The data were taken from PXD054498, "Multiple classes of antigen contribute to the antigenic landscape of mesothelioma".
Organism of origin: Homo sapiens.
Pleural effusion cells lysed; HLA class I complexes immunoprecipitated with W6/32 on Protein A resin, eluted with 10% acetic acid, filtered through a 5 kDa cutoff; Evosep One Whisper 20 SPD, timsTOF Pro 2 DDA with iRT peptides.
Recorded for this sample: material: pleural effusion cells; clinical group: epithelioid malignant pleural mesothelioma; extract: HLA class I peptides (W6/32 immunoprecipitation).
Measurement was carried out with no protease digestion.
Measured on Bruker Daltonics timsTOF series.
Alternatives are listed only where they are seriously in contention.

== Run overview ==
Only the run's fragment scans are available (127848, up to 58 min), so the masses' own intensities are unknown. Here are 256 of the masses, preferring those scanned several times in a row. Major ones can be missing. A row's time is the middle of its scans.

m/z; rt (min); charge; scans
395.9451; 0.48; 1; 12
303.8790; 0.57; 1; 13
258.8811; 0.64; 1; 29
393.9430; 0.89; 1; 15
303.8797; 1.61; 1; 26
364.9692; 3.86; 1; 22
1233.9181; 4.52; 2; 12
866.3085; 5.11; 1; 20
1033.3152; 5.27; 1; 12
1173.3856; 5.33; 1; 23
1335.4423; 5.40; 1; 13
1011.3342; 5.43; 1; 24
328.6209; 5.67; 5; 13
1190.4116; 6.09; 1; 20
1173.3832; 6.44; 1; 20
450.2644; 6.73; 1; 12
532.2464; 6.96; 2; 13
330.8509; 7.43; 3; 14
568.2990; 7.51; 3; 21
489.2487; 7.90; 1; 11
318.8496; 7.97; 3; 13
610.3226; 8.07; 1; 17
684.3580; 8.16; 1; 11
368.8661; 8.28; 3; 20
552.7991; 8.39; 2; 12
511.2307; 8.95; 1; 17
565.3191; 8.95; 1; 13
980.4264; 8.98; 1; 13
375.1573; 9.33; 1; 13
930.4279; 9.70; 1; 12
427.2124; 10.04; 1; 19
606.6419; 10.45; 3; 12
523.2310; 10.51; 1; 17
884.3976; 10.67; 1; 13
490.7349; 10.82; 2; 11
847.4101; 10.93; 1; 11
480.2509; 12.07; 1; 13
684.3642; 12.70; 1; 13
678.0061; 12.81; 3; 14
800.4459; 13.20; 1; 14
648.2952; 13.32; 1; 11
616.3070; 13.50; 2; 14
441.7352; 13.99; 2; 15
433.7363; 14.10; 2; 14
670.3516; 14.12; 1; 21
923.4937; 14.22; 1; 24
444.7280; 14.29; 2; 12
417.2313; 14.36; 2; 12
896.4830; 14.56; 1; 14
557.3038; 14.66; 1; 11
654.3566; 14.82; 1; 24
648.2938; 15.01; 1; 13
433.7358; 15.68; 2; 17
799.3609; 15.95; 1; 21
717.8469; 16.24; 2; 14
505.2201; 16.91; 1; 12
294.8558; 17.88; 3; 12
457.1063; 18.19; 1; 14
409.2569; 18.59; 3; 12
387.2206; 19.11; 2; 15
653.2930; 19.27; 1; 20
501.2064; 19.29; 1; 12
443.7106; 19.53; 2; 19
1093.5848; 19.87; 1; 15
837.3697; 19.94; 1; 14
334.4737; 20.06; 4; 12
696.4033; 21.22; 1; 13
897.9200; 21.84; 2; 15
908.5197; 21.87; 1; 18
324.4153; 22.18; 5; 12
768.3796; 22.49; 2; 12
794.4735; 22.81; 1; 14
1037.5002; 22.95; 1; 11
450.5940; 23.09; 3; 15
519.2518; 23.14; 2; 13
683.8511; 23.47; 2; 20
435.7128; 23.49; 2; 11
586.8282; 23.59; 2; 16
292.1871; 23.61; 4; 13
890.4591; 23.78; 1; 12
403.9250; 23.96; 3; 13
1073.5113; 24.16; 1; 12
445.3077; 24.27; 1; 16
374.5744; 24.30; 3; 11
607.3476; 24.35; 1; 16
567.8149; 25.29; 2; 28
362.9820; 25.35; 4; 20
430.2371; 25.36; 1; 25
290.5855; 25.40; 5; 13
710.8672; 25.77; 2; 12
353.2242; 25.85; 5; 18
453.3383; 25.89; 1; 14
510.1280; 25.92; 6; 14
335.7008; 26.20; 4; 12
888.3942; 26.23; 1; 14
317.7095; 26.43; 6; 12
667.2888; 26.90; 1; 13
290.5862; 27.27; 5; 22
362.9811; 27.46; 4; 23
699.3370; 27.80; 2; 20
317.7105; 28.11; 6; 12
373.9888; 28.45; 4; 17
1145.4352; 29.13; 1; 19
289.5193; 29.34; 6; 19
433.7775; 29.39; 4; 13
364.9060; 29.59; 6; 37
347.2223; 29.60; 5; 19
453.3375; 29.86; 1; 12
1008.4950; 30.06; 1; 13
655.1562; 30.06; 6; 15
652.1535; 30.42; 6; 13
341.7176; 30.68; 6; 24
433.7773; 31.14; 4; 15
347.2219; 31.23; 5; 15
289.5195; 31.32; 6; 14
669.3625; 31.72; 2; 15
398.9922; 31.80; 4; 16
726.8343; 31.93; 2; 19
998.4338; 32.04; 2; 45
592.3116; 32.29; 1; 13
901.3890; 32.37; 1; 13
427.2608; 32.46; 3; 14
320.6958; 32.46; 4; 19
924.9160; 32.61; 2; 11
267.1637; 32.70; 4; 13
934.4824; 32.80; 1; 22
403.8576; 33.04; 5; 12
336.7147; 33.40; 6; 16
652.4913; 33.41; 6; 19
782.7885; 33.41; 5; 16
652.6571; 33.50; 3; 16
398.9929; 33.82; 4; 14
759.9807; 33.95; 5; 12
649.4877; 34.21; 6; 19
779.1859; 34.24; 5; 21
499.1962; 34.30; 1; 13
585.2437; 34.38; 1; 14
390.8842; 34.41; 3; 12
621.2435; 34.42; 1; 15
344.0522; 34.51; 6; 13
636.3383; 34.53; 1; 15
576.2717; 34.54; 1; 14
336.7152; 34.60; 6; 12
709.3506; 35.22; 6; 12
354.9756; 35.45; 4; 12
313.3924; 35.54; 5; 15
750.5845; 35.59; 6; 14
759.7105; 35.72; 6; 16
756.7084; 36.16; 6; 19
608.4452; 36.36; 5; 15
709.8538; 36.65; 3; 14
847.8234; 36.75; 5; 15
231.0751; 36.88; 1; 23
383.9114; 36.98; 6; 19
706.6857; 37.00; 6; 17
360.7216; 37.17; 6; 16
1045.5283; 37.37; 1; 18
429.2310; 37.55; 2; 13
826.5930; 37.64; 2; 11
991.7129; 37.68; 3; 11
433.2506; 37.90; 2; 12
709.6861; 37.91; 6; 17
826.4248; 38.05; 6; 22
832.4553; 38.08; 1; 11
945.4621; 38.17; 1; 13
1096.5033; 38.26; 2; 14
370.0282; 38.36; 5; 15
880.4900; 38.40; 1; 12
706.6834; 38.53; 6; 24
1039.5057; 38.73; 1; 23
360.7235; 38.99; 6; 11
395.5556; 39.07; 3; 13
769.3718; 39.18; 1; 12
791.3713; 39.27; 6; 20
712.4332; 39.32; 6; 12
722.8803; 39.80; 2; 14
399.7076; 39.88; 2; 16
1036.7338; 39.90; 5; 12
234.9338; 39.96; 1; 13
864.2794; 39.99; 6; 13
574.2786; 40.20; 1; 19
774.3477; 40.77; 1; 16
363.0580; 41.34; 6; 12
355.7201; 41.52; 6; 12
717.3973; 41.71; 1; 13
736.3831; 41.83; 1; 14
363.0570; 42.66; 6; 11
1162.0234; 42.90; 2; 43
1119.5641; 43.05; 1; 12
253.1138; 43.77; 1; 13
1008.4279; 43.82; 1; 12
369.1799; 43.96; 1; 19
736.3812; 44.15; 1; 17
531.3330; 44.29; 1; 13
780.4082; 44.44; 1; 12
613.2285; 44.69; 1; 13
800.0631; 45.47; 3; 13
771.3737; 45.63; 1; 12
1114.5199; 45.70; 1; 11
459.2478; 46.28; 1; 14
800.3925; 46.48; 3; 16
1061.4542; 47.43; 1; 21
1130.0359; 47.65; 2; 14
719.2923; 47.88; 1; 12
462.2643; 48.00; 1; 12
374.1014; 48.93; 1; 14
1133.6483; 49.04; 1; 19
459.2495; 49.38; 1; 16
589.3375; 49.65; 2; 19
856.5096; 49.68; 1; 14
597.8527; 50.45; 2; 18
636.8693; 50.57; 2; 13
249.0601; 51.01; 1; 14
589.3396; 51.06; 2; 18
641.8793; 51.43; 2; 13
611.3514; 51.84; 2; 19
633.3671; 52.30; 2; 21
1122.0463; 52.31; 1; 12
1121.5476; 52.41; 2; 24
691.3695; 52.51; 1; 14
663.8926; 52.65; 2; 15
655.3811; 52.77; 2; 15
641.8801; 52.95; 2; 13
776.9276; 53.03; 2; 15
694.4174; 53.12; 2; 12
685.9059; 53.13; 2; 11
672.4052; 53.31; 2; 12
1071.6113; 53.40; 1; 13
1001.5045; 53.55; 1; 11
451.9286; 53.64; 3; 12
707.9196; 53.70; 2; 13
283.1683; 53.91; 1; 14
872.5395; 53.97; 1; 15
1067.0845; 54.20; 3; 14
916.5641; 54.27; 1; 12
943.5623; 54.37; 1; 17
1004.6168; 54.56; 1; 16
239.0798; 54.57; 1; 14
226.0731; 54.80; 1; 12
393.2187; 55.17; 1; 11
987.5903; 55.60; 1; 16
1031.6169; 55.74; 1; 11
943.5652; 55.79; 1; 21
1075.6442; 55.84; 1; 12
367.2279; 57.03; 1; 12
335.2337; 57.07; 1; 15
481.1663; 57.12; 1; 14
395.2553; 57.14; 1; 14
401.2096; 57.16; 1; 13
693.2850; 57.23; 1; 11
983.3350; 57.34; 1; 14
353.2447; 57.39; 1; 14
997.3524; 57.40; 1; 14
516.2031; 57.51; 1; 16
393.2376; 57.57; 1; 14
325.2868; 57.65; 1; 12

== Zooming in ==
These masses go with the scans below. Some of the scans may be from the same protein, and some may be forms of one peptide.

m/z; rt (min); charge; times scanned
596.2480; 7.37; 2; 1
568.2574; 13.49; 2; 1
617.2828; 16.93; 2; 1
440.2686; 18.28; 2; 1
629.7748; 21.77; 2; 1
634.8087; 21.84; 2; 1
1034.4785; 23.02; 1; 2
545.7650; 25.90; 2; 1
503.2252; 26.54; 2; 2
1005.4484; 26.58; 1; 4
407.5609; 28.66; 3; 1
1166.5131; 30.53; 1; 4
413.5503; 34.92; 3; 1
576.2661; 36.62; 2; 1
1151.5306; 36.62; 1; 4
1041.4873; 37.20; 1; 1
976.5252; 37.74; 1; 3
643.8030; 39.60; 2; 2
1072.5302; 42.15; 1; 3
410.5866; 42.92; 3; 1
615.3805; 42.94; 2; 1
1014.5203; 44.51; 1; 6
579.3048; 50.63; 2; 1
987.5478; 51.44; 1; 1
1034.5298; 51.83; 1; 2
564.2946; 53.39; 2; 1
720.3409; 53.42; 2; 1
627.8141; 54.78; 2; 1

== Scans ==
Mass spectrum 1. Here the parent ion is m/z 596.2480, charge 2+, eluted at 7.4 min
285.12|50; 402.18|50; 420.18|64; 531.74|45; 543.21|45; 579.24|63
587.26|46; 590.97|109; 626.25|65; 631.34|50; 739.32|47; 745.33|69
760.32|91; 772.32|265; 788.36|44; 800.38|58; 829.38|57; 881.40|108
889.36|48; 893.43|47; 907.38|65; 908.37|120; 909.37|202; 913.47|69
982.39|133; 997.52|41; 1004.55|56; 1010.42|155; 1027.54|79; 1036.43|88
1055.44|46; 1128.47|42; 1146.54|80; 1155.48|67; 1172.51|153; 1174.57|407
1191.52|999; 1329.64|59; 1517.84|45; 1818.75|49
Explained peaks:
y3 +HTY	420.18
b4	543.21
b6 +TQ	772.32
b7 +H	909.37
b8 +T	1010.42
y3-H2O	402.18
y6-H2O	760.32
y7-H2O	889.36
y8-H2O	1036.43
b5-H2O	626.25
Best match: HFEETQHTY
Certainty: high
Protein: BRCA1-associated protein (BRAP, Q7Z569)

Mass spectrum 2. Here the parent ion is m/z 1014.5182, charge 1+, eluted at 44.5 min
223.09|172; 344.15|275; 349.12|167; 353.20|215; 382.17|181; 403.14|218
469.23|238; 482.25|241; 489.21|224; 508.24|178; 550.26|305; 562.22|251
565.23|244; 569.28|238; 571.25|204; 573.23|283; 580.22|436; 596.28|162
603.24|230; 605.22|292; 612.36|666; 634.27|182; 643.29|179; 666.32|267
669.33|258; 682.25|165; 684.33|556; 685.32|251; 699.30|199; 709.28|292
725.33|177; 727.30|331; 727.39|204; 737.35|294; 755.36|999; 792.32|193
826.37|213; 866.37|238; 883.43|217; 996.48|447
Explained peaks:
y6	612.36
y7 +D	727.39
b5	571.25
b6 +L	684.33
b7 +A	755.36
b8 +Q	883.43
b6-H2O	666.32
b7-H2O	737.35
b6 M+1	685.32
Best match: TWDPALAQI
Certainty: high
Protein: Glioma pathogenesis-related protein 1 (GLIPR1, P48060)

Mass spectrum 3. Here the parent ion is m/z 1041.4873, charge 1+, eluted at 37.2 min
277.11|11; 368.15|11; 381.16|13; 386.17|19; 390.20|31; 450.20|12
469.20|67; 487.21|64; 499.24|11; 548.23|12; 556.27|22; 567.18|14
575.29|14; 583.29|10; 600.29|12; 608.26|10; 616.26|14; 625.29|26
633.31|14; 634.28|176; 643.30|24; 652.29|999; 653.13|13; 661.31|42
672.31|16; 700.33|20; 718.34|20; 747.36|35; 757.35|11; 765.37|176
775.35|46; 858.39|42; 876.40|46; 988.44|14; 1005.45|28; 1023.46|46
Explained peaks:
y7	652.29
y8 +L	765.37
b2 +EF	277.11
b3 +L	390.20
b6 +PSS	661.31
b7 +G	718.34
b8 +G	775.35
b9 +T	876.40
y5-H2O	450.20
y7-H2O	634.28
y8-H2O	747.36
b5-H2O	556.27
b6-H2O	643.30
b7-H2O	700.33
b8-H2O	757.35
b9-H2O	858.39
p-H2O	1023.46
internal PSSGGT	487.21
Best match: EFLPSSGGTF
Certainty: high
Protein: Protein transport protein Sec31A (SEC31A, O94979)

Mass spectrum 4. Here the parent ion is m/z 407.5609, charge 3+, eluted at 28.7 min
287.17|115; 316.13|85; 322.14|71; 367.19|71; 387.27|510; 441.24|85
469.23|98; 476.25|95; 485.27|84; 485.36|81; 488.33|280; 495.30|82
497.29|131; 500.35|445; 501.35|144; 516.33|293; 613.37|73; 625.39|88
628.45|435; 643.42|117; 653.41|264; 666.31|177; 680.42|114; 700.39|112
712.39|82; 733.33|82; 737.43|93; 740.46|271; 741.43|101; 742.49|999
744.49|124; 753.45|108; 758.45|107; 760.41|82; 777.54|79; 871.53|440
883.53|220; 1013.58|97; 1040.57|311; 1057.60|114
Explained peaks:
y3 +VRI	387.27
y4 +I	500.35
y5 +K	628.45
y6 +N	742.49
y7 +E	871.53
y8 +W	1057.60
y8-NH3	1040.57
a2	322.14
internal WE	316.13
internal ENKI	485.27
y4 M+1	501.35
Best match: YWENKIVRI
Certainty: high
Protein: BRCA1-associated protein (BRAP, Q7Z569)

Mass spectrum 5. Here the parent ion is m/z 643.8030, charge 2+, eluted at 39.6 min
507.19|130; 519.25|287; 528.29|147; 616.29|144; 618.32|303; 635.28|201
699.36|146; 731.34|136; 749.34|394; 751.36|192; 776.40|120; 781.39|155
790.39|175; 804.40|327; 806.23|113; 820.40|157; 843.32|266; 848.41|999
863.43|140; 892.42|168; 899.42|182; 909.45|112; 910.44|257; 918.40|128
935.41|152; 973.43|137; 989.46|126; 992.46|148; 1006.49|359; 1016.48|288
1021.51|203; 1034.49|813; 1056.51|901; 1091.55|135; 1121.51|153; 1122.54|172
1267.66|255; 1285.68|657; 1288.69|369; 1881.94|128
Explained peaks:
y7	909.45
y8 +F	1056.51
b6	749.34
b7 +V	848.41
b8 +W	1034.49
b9 +S	1121.51
y7-NH3	892.42
b6-H2O	731.34
b8-H2O	1016.48
a8	1006.49
internal FEKN	519.25
internal KNVW	528.29
Best match: TEFEKNVWSF
Certainty: high
Protein: Protein transport protein Sec31A (SEC31A, O94979)

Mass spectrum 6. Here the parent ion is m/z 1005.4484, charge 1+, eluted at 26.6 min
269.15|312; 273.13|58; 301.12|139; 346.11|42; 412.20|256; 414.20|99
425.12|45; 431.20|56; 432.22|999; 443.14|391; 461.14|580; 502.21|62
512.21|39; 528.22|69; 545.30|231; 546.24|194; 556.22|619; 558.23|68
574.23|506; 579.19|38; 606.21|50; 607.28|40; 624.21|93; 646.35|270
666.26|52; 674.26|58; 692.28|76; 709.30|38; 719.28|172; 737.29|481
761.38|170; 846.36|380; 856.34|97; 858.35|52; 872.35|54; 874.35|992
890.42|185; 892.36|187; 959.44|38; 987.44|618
Explained peaks:
y2 +HL	269.15
y3 +Y	432.22
y4 +I	545.30
y5 +T	646.35
y6 +D	761.38
y7 +E	890.42
b4	461.14
b5 +I	574.23
b6 +Y	737.29
b7 +H	874.35
y3-H2O	414.20
b4-H2O	443.14
b5-H2O	556.22
b6-H2O	719.28
b7-H2O	856.34
a5	546.24
a6	709.30
a7	846.36
p-H2O	987.44
internal YH	301.12
Best match: DEDTIYHL
Certainty: high
Protein: S-adenosylmethionine synthase isoform type-2 (MAT2A, P31153)

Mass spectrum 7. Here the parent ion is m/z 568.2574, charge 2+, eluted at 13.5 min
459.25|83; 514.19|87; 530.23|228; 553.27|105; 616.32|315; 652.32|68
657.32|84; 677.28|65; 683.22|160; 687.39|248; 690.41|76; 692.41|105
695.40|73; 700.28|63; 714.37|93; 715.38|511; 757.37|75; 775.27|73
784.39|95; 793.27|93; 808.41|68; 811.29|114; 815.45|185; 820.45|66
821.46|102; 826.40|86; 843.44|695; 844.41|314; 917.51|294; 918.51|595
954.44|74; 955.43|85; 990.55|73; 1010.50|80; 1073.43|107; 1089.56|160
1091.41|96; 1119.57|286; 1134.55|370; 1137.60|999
Explained peaks:
y4	530.23
y6 +NL	757.37
y7 +S	844.41
b8	954.44
y7-H2O	826.40
y8-NH3	955.43
Best match: YQSNLPHNY
Certainty: fairly high
Protein: Nonsense-mediated mRNA decay factor SMG8 (SMG8, Q8ND04)

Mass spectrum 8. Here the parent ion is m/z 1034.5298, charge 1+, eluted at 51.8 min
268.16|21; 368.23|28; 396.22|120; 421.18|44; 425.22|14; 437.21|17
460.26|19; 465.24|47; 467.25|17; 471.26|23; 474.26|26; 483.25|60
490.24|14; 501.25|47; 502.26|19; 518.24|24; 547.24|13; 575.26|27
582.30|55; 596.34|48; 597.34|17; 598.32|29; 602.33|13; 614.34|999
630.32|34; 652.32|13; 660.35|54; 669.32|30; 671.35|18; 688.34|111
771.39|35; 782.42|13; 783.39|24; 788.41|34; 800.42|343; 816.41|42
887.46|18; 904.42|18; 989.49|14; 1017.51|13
Explained peaks:
y4	460.26
y6 +PG	614.34
y7 +W	800.42
b3 +AYW	421.18
b4 +P	518.24
b5 +G	575.26
b6 +L	688.34
b7 +Q	816.41
y6-H2O	596.34
y7-H2O	782.42
y7-NH3	783.39
a4	490.24
a6	660.35
a7	788.41
p-NH3	1017.51
internal PGL	268.16
internal PGLQ	396.22
internal PGLQS	483.25
y6-H2O M+1	597.34
Best match: AYWPGLQSL
Certainty: high
Protein: ER degradation-enhancing alpha-mannosidase-like protein 2 (EDEM2, Q9BV94)

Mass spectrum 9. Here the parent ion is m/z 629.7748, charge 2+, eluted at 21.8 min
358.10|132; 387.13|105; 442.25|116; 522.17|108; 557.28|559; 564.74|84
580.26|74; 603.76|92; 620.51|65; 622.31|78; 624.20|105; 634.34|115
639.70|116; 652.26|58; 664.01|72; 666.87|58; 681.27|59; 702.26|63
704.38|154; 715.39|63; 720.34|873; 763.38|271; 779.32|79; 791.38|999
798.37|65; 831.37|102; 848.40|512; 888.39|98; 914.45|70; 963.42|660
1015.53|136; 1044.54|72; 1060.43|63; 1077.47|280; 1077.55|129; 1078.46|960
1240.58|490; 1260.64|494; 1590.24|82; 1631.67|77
Explained peaks:
y6	702.26
b3 +RVW	442.25
b4 +D	557.28
b5 +Y	720.34
b6 +A	791.38
b7 +G	848.40
b8 +D	963.42
b9 +N	1077.47
y5-NH3	522.17
b7-NH3	831.37
b9-NH3	1060.43
a6	763.38
Best match: RVWDYAGDNY
Certainty: high
Protein: BRCA1-associated protein (BRAP, Q7Z569)

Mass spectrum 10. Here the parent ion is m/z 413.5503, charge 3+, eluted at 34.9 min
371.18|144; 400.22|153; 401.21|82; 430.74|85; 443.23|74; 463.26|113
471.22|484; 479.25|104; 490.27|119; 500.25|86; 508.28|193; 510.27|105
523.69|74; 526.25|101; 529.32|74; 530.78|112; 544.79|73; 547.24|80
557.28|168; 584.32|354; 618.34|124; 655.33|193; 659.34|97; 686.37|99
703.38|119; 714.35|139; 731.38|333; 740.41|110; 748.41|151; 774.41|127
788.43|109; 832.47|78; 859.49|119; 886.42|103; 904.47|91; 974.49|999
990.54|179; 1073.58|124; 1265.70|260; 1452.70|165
Explained peaks:
y4	508.28
y5 +F	655.33
b4	471.22
b5 +I	584.32
b6 +F	731.38
b7 +K	859.49
b8 +D	974.49
b9 +V	1073.58
y4-H2O	490.27
b6-NH3	714.35
b8-NH3++	479.25
a6	703.38
Best match: AERNIFKDVF
Certainty: high
Protein: GTPase IMAP family member 7 (GIMAP7, Q8NHV1)

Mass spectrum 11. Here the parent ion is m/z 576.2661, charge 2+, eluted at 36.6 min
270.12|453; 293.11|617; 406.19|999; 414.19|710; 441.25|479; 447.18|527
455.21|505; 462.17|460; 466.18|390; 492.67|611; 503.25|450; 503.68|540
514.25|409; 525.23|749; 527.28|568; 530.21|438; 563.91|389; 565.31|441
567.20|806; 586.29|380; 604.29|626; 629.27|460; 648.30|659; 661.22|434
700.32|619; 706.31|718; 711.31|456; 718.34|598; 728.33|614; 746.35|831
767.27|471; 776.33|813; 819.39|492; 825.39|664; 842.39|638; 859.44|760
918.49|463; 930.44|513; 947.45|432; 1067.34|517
Explained peaks:
y6	746.35
y7 +L	859.44
b2 +YE	293.11
b3 +L	406.19
b4 +P	503.25
b5 +T	604.29
b6 +N	718.34
b7 +T	819.39
b8 +Q	947.45
y6-H2O	728.33
y7-NH3	842.39
b5-H2O	586.29
b6-H2O	700.32
b8-NH3	930.44
internal PTNT	414.19
Best match: YELPTNTQW
Certainty: high
Protein: Protein transport protein Sec31A (SEC31A, O94979)

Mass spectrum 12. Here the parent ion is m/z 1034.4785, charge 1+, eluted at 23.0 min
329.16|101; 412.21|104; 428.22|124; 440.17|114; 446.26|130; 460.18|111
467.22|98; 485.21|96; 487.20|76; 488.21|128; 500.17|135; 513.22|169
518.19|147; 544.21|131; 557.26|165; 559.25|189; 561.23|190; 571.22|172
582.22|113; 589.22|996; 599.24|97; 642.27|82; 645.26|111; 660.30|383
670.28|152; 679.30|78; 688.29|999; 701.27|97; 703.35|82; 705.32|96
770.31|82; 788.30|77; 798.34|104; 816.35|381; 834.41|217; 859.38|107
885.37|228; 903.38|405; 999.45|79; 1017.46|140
Explained peaks:
y4	446.26
y7 +EGA	703.35
y8 +M	834.41
b5	518.19
b6 +A	589.22
b7 +V	688.29
b8 +Q	816.35
b9 +S	903.38
b5-H2O	500.17
b6-H2O	571.22
b7-H2O	670.28
b8-H2O	798.34
b9-H2O	885.37
a6	561.23
a7	660.30
p-NH3	1017.46
Best match: AEMEGAVQSI
Certainty: high
Protein: Caveolae-associated protein 1 (CAVIN1, Q6NZI2)

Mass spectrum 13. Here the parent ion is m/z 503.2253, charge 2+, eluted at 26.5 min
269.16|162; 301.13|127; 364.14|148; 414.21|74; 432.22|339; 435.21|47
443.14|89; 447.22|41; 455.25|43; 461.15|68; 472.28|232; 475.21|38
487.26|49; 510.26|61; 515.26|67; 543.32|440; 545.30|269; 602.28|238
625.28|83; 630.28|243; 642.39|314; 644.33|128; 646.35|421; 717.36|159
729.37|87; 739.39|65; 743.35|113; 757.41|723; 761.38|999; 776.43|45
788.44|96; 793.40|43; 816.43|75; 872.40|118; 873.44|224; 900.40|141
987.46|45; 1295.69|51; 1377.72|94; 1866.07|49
Same neutral mass as scan 6, at another charge and at about the same time. Shared peaks include scan 6's b4, y2, y3, y4, y5 and y6.
Explained peaks:
y2 +HL	269.16
y3 +Y	432.22
y4 +I	545.30
y5 +T	646.35
y6 +D	761.38
b4	461.15
y3-H2O	414.21
y7-H2O	872.40
b4-H2O	443.14
internal TIYH	515.26
Best match: DEDTIYHL
Certainty: high
Protein: S-adenosylmethionine synthase isoform type-2 (MAT2A, P31153)

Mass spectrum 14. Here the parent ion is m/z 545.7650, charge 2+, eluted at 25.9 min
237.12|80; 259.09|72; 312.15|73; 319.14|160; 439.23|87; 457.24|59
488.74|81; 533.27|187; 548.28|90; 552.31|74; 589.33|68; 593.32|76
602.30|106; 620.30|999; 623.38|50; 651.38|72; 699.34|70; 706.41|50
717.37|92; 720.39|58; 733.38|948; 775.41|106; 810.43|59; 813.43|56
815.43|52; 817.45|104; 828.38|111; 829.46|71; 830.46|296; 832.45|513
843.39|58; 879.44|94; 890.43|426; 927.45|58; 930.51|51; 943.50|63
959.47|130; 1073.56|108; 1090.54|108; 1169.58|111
Explained peaks:
y2 +HY	319.14
y4 +TL	533.27
y5 +S	620.30
y6 +I	733.38
y7 +V	832.45
b2 +EE	259.09
p	1090.54
internal STLH	439.23
Best match: EEVISTLHY
Certainty: high
Protein: DCC-interacting protein 13-beta (APPL2, Q8NEU8)

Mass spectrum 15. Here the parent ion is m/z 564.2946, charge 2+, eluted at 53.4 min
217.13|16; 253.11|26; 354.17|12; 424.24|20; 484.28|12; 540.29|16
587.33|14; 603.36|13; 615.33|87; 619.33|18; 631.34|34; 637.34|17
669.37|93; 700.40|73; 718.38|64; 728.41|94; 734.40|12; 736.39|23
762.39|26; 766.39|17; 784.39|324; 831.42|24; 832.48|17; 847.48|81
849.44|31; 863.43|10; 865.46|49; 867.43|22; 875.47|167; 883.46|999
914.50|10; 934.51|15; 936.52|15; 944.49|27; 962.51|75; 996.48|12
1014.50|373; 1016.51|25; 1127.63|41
Explained peaks:
y2 +SF	253.11
y5 +RIF	669.37
y6 +D	784.39
y7 +V	883.46
y8 +M	1014.50
b5	615.33
b6 +I	728.41
b7 +F	875.47
b8 +S	962.51
y6-H2O	766.39
y7-H2O	865.46
y8-H2O	996.48
b8-H2O	944.49
a5	587.33
a7	847.48
a8	934.51
internal VDRI	484.28
Best match: LMVDRIFSF
Certainty: high
Protein: Complement C2 (C2, P06681)

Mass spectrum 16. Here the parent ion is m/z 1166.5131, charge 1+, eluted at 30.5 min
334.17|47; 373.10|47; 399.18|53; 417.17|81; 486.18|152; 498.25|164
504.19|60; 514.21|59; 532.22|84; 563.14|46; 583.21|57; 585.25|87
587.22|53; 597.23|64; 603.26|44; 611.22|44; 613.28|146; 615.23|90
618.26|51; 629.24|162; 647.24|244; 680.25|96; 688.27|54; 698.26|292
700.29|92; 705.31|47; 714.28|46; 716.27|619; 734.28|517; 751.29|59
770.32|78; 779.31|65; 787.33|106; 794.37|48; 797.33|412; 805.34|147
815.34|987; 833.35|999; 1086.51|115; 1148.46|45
Explained peaks:
y3 +PAF	334.17
b5	532.22
b6 +D	647.24
b7 +S	734.28
b8 +V	833.35
b5-H2O	514.21
b6-H2O	629.24
b7-H2O	716.27
b8-H2O	815.34
a8	805.34
internal DSVP	399.18
Best match: TEVDSDSVPAF
Certainty: fairly high
Protein: Cyclin-dependent kinase inhibitor 1C (CDKN1C, P49918)

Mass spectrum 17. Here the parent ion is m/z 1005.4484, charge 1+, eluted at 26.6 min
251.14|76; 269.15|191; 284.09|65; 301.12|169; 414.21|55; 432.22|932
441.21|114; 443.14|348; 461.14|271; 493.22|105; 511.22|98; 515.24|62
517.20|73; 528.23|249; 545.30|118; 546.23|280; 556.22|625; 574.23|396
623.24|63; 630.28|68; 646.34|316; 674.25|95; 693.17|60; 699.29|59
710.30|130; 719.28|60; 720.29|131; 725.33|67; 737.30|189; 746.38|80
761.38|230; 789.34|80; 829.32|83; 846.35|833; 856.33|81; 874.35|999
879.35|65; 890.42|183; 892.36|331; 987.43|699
Same precursor as scan 6 and at about the same time. The peaks in common include scan 6's b6, b7, y2, y3, y4, y5, y6 and y7.
Explained peaks:
y2 +HL	269.15
y3 +Y	432.22
y4 +I	545.30
y5 +T	646.34
y6 +D	761.38
y7 +E	890.42
b4	461.14
b5 +I	574.23
b6 +Y	737.30
b7 +H	874.35
y3-H2O	414.21
b4-H2O	443.14
b5-H2O	556.22
b6-H2O	719.28
b7-H2O	856.33
a5	546.23
a7	846.35
p-H2O	987.43
internal DTIY	493.22
Best match: DEDTIYHL
Certainty: high
Protein: S-adenosylmethionine synthase isoform type-2 (MAT2A, P31153)

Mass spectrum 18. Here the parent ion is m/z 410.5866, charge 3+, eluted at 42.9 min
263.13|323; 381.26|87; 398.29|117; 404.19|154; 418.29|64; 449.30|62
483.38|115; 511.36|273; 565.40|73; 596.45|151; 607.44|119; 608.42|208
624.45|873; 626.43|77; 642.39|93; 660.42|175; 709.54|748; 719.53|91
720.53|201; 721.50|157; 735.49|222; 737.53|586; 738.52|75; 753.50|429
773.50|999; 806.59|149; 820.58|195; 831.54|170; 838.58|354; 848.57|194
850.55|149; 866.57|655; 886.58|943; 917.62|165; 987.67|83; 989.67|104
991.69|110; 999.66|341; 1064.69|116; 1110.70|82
Explained peaks:
y2 +PF	263.13
y5 +RKL	660.42
y6 +I	773.50
y7 +L	886.58
y8 +L	999.66
b9	1064.69
y9-H2O	1110.70
internal IRK	398.29
internal LIRK	511.36
Best match: TELLIRKLPF
Certainty: high
Protein: Histone H3.3 (H3-3A, P84243) (or a close relative)

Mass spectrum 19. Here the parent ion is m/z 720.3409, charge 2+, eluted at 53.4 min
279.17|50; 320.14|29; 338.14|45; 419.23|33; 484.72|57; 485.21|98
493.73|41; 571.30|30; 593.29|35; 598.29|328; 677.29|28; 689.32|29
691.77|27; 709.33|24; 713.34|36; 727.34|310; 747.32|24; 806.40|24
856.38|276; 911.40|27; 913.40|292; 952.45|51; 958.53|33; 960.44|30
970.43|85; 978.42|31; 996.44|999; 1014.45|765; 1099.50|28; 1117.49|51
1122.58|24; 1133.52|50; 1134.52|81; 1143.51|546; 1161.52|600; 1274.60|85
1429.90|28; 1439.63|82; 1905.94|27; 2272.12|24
Explained peaks:
y2 +LF	279.17
y6	713.34
b3 +HEA	338.14
b4 +F	485.21
b5 +I	598.29
b6 +E	727.34
b7 +E	856.38
b8 +G	913.40
b9 +T	1014.45
b10 +F	1161.52
b11 +L	1274.60
b3-H2O	320.14
b6-H2O	709.33
b9-H2O	996.44
b10-H2O	1143.51
a10	1133.52
internal GTFL	419.23
Best match: HEAFIEEGTFLF
Certainty: high
Protein: S-adenosylmethionine synthase isoform type-2 (MAT2A, P31153)

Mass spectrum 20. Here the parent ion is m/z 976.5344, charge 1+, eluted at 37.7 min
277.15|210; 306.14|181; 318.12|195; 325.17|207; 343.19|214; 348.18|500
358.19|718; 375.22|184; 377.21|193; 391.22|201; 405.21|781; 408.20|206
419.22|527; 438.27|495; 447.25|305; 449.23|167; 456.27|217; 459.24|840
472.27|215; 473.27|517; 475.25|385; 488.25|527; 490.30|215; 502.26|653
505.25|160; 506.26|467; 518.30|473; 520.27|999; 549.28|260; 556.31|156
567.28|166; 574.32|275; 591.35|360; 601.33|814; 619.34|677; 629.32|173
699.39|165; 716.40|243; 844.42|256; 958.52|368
Explained peaks:
y3 +PEL	358.19
y4 +T	459.24
b2 +IY	277.15
b3 +A	348.18
b4 +A	419.22
b5 +V	518.30
b6 +T	619.34
b7 +P	716.40
b6-H2O	601.33
a4	391.22
a5	490.30
a6	591.35
p-H2O	958.52
internal YAA	306.14
internal AAVT	343.19
internal YAAV	405.21
Best match: IYAAVTPEL
Certainty: high
Protein: Polyprenol dehydrogenase (DHRSX, Q8N5I4)

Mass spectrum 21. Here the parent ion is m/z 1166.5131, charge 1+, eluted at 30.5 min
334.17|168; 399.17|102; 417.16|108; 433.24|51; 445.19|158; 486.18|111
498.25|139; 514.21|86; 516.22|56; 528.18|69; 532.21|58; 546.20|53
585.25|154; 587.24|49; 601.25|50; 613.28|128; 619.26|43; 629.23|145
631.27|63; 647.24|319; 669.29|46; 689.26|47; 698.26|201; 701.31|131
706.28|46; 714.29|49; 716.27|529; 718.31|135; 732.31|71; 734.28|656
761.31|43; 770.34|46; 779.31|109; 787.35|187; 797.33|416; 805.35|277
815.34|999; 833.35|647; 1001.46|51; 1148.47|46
The same precursor as scan 16 and at about the same time. Shared peaks include that scan's b5, b6, b7, b8 and y3.
Explained peaks:
y3 +PAF	334.17
y4 +V	433.24
b4	445.19
b5 +S	532.21
b6 +D	647.24
b7 +S	734.28
b8 +V	833.35
b10 +PA	1001.46
b5-H2O	514.21
b6-H2O	629.23
b7-H2O	716.27
b8-H2O	815.34
a7	706.28
a8	805.35
p-H2O	1148.47
internal VDSD	417.16
Best match: TEVDSDSVPAF
Certainty: high
Protein: Cyclin-dependent kinase inhibitor 1C (CDKN1C, P49918)

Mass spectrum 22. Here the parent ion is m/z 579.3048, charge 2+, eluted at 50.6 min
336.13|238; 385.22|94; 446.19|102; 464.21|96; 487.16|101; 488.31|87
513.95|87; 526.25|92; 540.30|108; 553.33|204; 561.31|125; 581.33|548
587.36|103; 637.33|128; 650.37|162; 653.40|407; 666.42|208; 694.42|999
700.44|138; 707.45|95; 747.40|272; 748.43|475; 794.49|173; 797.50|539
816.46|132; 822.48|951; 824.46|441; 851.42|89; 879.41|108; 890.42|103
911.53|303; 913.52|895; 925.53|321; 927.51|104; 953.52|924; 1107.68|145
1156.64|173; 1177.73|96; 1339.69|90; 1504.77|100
Explained peaks:
y2 +MW	336.13
b3 +DRL	385.22
b5 +PV	581.33
b6 +I	694.42
b7 +Q	822.48
b8 +M	953.52
y3-H2O	446.19
a6	666.42
a7	794.49
a8	925.53
Best match: DRLPVIQMW
Certainty: high
Protein: Protein transport protein Sec31A (SEC31A, O94979)

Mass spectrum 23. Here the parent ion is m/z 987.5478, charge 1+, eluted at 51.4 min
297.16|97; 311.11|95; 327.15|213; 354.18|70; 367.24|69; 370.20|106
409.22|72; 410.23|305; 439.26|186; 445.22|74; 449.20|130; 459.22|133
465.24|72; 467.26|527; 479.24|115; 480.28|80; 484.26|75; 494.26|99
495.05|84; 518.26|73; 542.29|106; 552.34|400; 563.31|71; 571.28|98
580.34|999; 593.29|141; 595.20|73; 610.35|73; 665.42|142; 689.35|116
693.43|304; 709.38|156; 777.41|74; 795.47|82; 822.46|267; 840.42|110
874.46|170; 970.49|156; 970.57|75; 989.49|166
Explained peaks:
y7	777.41
y8 +P	874.46
b4	410.23
b5 +G	467.26
b6 +L	580.34
b7 +I	693.43
b8 +E	822.46
y6-NH3	689.35
b6-NH3	563.31
a6	552.34
a7	665.42
internal AQGL	370.20
Best match: LPAQGLIEF
Certainty: high
Protein: Transcriptional regulator protein Pur-beta (PURB, Q96QR8) (or a close relative)

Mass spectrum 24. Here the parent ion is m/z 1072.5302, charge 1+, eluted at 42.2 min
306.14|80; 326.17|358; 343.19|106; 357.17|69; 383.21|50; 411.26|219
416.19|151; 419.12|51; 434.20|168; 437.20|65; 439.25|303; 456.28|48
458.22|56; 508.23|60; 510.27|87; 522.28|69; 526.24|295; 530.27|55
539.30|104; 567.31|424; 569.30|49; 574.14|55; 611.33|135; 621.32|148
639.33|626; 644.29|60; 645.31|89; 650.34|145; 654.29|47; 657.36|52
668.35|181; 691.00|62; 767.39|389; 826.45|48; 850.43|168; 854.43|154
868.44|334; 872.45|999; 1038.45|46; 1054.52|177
Explained peaks:
y2 +TW	306.14
y3 +Q	434.20
y7	872.45
b5	526.24
b6 +I	639.33
b7 +Q	767.39
b8 +T	868.44
y3-H2O	416.19
y4-NH3	530.27
y5-H2O	644.29
y7-H2O	854.43
b5-H2O	508.23
b6-H2O	621.32
b8-H2O	850.43
a6	611.33
p-H2O	1054.52
internal PID	326.17
internal IQT	343.19
internal PIDI	439.25
internal DIQT	458.22
internal PIDIQ	567.31
internal PIDIQT	668.35
Best match: AEPIDIQTW
Certainty: high
Protein: Acyl-CoA:lysophosphatidylglycerol acyltransferase 1 (LPGAT1, Q92604)

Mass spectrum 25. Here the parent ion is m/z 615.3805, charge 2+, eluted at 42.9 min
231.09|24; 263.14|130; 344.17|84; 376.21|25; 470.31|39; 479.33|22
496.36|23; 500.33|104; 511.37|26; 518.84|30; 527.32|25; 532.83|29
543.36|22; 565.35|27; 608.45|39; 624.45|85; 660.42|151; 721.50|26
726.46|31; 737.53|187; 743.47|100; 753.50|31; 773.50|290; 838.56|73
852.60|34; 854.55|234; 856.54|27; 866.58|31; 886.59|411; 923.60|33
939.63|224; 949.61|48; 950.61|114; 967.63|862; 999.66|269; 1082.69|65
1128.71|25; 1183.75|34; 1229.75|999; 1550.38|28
Same neutral mass as scan 18, in a different charge state and at about the same time. The peaks in common include scan 18's y2, y5, y6, y7 and y8.
Explained peaks:
y2 +PF	263.14
y3 +L	376.21
y5 +RK	660.42
y6 +I	773.50
y7 +L	886.59
y8 +L	999.66
y8++	500.33
y9 +E	1128.71
b2 +TE	231.09
b3 +L	344.17
b6 +LIR	726.46
b7 +K	854.55
b8 +L	967.63
b9++ +P	532.83
b8-H2O	949.61
b8-NH3	950.61
a8	939.63
p	1229.75
internal LLIR	496.36
internal LIRK	511.37
Best match: TELLIRKLPF
Certainty: high
Protein: Histone H3.3 (H3-3A, P84243) (or a close relative)

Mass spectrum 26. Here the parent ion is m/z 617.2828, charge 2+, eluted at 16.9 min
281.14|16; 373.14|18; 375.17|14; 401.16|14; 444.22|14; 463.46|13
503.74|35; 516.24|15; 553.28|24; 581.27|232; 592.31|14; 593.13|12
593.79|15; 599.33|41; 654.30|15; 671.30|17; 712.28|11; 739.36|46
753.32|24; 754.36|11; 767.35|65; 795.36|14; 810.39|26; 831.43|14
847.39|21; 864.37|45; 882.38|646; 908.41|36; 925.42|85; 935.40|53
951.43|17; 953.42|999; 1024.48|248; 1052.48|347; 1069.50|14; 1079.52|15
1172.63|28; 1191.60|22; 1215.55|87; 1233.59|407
Explained peaks:
y2 +VY	281.14
b4	444.22
b5 +H	581.27
b6 +W	767.35
b7 +D	882.38
b8 +A	953.42
b9 +V	1052.48
b7-H2O	864.37
b8-H2O	935.40
a5	553.28
a6	739.36
a8	925.42
a9	1024.48
internal WDA	373.14
Best match: GTREHWDAVY
Certainty: high
Protein: EEF1A lysine methyltransferase 2 (EEF1AKMT2, Q5JPI9)

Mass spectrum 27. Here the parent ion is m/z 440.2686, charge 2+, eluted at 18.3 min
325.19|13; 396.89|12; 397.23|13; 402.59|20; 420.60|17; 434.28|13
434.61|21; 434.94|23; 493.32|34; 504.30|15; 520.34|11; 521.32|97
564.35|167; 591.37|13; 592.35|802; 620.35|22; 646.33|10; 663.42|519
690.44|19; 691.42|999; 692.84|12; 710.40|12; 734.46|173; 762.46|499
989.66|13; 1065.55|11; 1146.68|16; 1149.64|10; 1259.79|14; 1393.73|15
Explained peaks:
b3 +APR	325.19
b5 +PV	521.32
b6 +A	592.35
b7 +V	691.42
b8 +A	762.46
a5	493.32
a6	564.35
a7	663.42
a8	734.46
Best match: APRPVAVAV
Certainty: fairly high
Protein: Cyclin-dependent kinase inhibitor 1C (CDKN1C, P49918)

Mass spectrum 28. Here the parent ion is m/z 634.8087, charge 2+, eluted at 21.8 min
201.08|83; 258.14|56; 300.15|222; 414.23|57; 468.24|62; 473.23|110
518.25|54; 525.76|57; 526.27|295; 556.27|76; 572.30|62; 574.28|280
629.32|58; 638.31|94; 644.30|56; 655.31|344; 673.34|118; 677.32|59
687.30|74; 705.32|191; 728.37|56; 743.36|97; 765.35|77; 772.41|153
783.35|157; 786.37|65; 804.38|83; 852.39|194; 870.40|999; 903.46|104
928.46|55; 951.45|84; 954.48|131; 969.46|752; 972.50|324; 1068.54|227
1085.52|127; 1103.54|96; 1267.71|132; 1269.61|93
Explained peaks:
y4	526.27
y5 +E	655.31
y7 +SQ	870.40
y8 +V	969.46
y9 +V	1068.54
b3 +AEV	300.15
b7	743.36
b9 +KT	972.50
b10 +M	1103.54
y6-H2O	765.35
y7-H2O	852.39
y8-H2O	951.45
y9-H2O++	525.76
b5-H2O	468.24
b9-H2O	954.48
b10-H2O	1085.52
internal VVSQ	414.23
internal SQEK	473.23
Best match: AEVVSQEKTMF
Certainty: high
Protein: Complement C2 (C2, P06681)

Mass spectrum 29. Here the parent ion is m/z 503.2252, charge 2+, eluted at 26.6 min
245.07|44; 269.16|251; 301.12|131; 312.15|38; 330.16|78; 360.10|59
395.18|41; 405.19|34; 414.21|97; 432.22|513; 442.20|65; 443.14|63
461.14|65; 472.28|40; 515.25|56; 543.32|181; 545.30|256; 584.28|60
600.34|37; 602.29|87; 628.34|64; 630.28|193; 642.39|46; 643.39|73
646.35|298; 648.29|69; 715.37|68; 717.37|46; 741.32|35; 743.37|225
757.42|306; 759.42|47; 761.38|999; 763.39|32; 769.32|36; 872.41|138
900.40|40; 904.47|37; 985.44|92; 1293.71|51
The same precursor as scan 13 and at about the same time. The peaks in common include that scan's b4, y2, y3, y4, y5 and y6.
Explained peaks:
y2 +HL	269.16
y3 +Y	432.22
y4 +I	545.30
y5 +T	646.35
y6 +D	761.38
b2 +DE	245.07
b3 +D	360.10
b4 +T	461.14
y3-H2O	414.21
y5-H2O	628.34
y6-H2O	743.37
y7-H2O	872.41
b4-H2O	443.14
internal YH	301.12
internal DTI-H2O	312.15
internal DTI	330.16
internal TIYH	515.25
Best match: DEDTIYHL
Certainty: high
Protein: S-adenosylmethionine synthase isoform type-2 (MAT2A, P31153)

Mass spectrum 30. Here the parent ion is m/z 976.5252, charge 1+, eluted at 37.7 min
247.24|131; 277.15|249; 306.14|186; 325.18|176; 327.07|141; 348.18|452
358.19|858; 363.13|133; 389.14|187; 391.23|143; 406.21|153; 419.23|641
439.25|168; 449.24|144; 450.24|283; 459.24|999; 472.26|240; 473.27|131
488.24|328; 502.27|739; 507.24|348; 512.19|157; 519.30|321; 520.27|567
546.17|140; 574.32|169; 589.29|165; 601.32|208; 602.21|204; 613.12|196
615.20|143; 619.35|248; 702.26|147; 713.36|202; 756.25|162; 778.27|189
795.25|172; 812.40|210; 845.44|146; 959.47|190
The same precursor as scan 20 and at about the same time. The peaks in common include that scan's b2, b3, b4, b6, y3 and y4.
Explained peaks:
y3 +PEL	358.19
y4 +T	459.24
b2 +IY	277.15
b3 +A	348.18
b4 +A	419.23
b6 +VT	619.35
b8 +PE	845.44
b6-H2O	601.32
a4	391.23
p-NH3	959.47
internal YAA	306.14
Best match: IYAAVTPEL
Certainty: high
Protein: Polyprenol dehydrogenase (DHRSX, Q8N5I4)

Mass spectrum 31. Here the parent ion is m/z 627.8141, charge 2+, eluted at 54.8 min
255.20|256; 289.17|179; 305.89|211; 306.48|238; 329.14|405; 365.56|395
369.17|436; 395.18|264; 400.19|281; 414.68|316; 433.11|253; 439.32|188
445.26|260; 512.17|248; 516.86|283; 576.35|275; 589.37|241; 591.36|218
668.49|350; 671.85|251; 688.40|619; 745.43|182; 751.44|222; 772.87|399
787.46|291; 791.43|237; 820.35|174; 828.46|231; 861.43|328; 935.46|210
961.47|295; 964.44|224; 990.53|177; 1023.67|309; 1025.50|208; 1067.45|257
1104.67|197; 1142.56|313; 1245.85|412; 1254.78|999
Explained peaks: no assignments
Best match: not identified

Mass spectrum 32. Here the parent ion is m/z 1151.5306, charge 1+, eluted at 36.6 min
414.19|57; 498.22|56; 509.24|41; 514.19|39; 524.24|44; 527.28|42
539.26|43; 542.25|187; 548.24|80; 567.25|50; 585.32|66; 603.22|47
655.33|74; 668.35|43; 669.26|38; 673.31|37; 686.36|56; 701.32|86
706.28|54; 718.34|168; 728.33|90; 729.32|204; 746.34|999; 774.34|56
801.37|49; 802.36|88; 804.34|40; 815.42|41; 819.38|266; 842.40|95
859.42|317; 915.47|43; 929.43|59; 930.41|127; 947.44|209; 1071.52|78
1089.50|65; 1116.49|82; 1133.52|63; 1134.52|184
The same neutral mass as scan 11, in a different charge state and at about the same time. Recurring here: that scan's b6, b7, b8, y6 and y7.
Explained peaks:
y4	548.24
y6 +PT	746.34
y7 +L	859.42
b6	718.34
b7 +T	819.38
b8 +Q	947.44
y6-H2O	728.33
y6-NH3	729.32
y7-NH3	842.40
b7-H2O	801.37
b7-NH3	802.36
b8-H2O	929.43
b8-NH3	930.41
p-H2O	1133.52
internal PTNT	414.19
internal PTNTQ	542.25
Best match: YELPTNTQW
Certainty: high
Protein: Protein transport protein Sec31A (SEC31A, O94979)

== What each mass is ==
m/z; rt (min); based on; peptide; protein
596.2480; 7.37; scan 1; HFEETQHTY; BRAP
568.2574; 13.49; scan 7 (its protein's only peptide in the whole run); YQSNLPHNY; SMG8 (rests on one peptide)
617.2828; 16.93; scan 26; GTREHWDAVY; EEF1AKMT2
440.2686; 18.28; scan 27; APRPVAVAV; CDKN1C
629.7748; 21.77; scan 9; RVWDYAGDNY; BRAP
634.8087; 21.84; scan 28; AEVVSQEKTMF; C2
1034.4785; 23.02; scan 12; AEMEGAVQSI; CAVIN1
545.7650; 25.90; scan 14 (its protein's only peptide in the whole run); EEVISTLHY; APPL2 (rests on one peptide)
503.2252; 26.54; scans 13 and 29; DEDTIYHL; MAT2A
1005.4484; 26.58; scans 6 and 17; DEDTIYHL; MAT2A
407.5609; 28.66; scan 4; YWENKIVRI; BRAP
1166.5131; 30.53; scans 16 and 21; TEVDSDSVPAF; CDKN1C
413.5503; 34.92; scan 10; AERNIFKDVF; GIMAP7
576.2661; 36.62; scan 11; YELPTNTQW; SEC31A
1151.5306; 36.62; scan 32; YELPTNTQW; SEC31A
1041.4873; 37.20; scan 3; EFLPSSGGTF; SEC31A
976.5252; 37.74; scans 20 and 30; IYAAVTPEL; DHRSX
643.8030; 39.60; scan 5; TEFEKNVWSF; SEC31A
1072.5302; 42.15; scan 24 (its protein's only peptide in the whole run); AEPIDIQTW; LPGAT1 (rests on one peptide)
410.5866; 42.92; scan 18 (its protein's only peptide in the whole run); TELLIRKLPF; H3-3A (or a close relative) (rests on one peptide)
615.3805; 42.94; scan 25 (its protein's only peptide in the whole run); TELLIRKLPF; H3-3A (or a close relative) (rests on one peptide)
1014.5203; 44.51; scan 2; TWDPALAQI; GLIPR1
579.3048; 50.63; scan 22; DRLPVIQMW; SEC31A
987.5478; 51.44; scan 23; LPAQGLIEF; PURB (or a close relative)
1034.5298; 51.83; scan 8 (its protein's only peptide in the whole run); AYWPGLQSL; EDEM2 (rests on one peptide)
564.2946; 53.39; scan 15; LMVDRIFSF; C2
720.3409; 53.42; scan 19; HEAFIEEGTFLF; MAT2A
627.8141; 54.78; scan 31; not assigned; -

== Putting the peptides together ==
- Scans 1, 4 and 9: 3 peptides of BRCA1-associated protein (BRAP, Q7Z569). These scans cover residues 348-356, 364-373 and 422-430 of its 592 residues.
- Scans 3, 5, 11, 22 and 32: 4 peptides of Protein transport protein Sec31A (SEC31A, O94979). These scans cover residues 236-244, 297-305, 467-476 and 552-561 of its 1220 residues.
- Scans 6, 13, 17, 19 and 29: 2 peptides of S-adenosylmethionine synthase isoform type-2 (MAT2A, P31153). These scans cover residues 9-20 and 237-244 of its 395 residues.
- Scans 15 and 28: 2 peptides of Complement C2 (C2, P06681). These scans cover residues 279-287 and 639-649 of its 752 residues.
- Scans 16, 21 and 27: 2 peptides of Cyclin-dependent kinase inhibitor 1C (CDKN1C, P49918). These scans cover residues 80-90 and 105-113 of its 316 residues.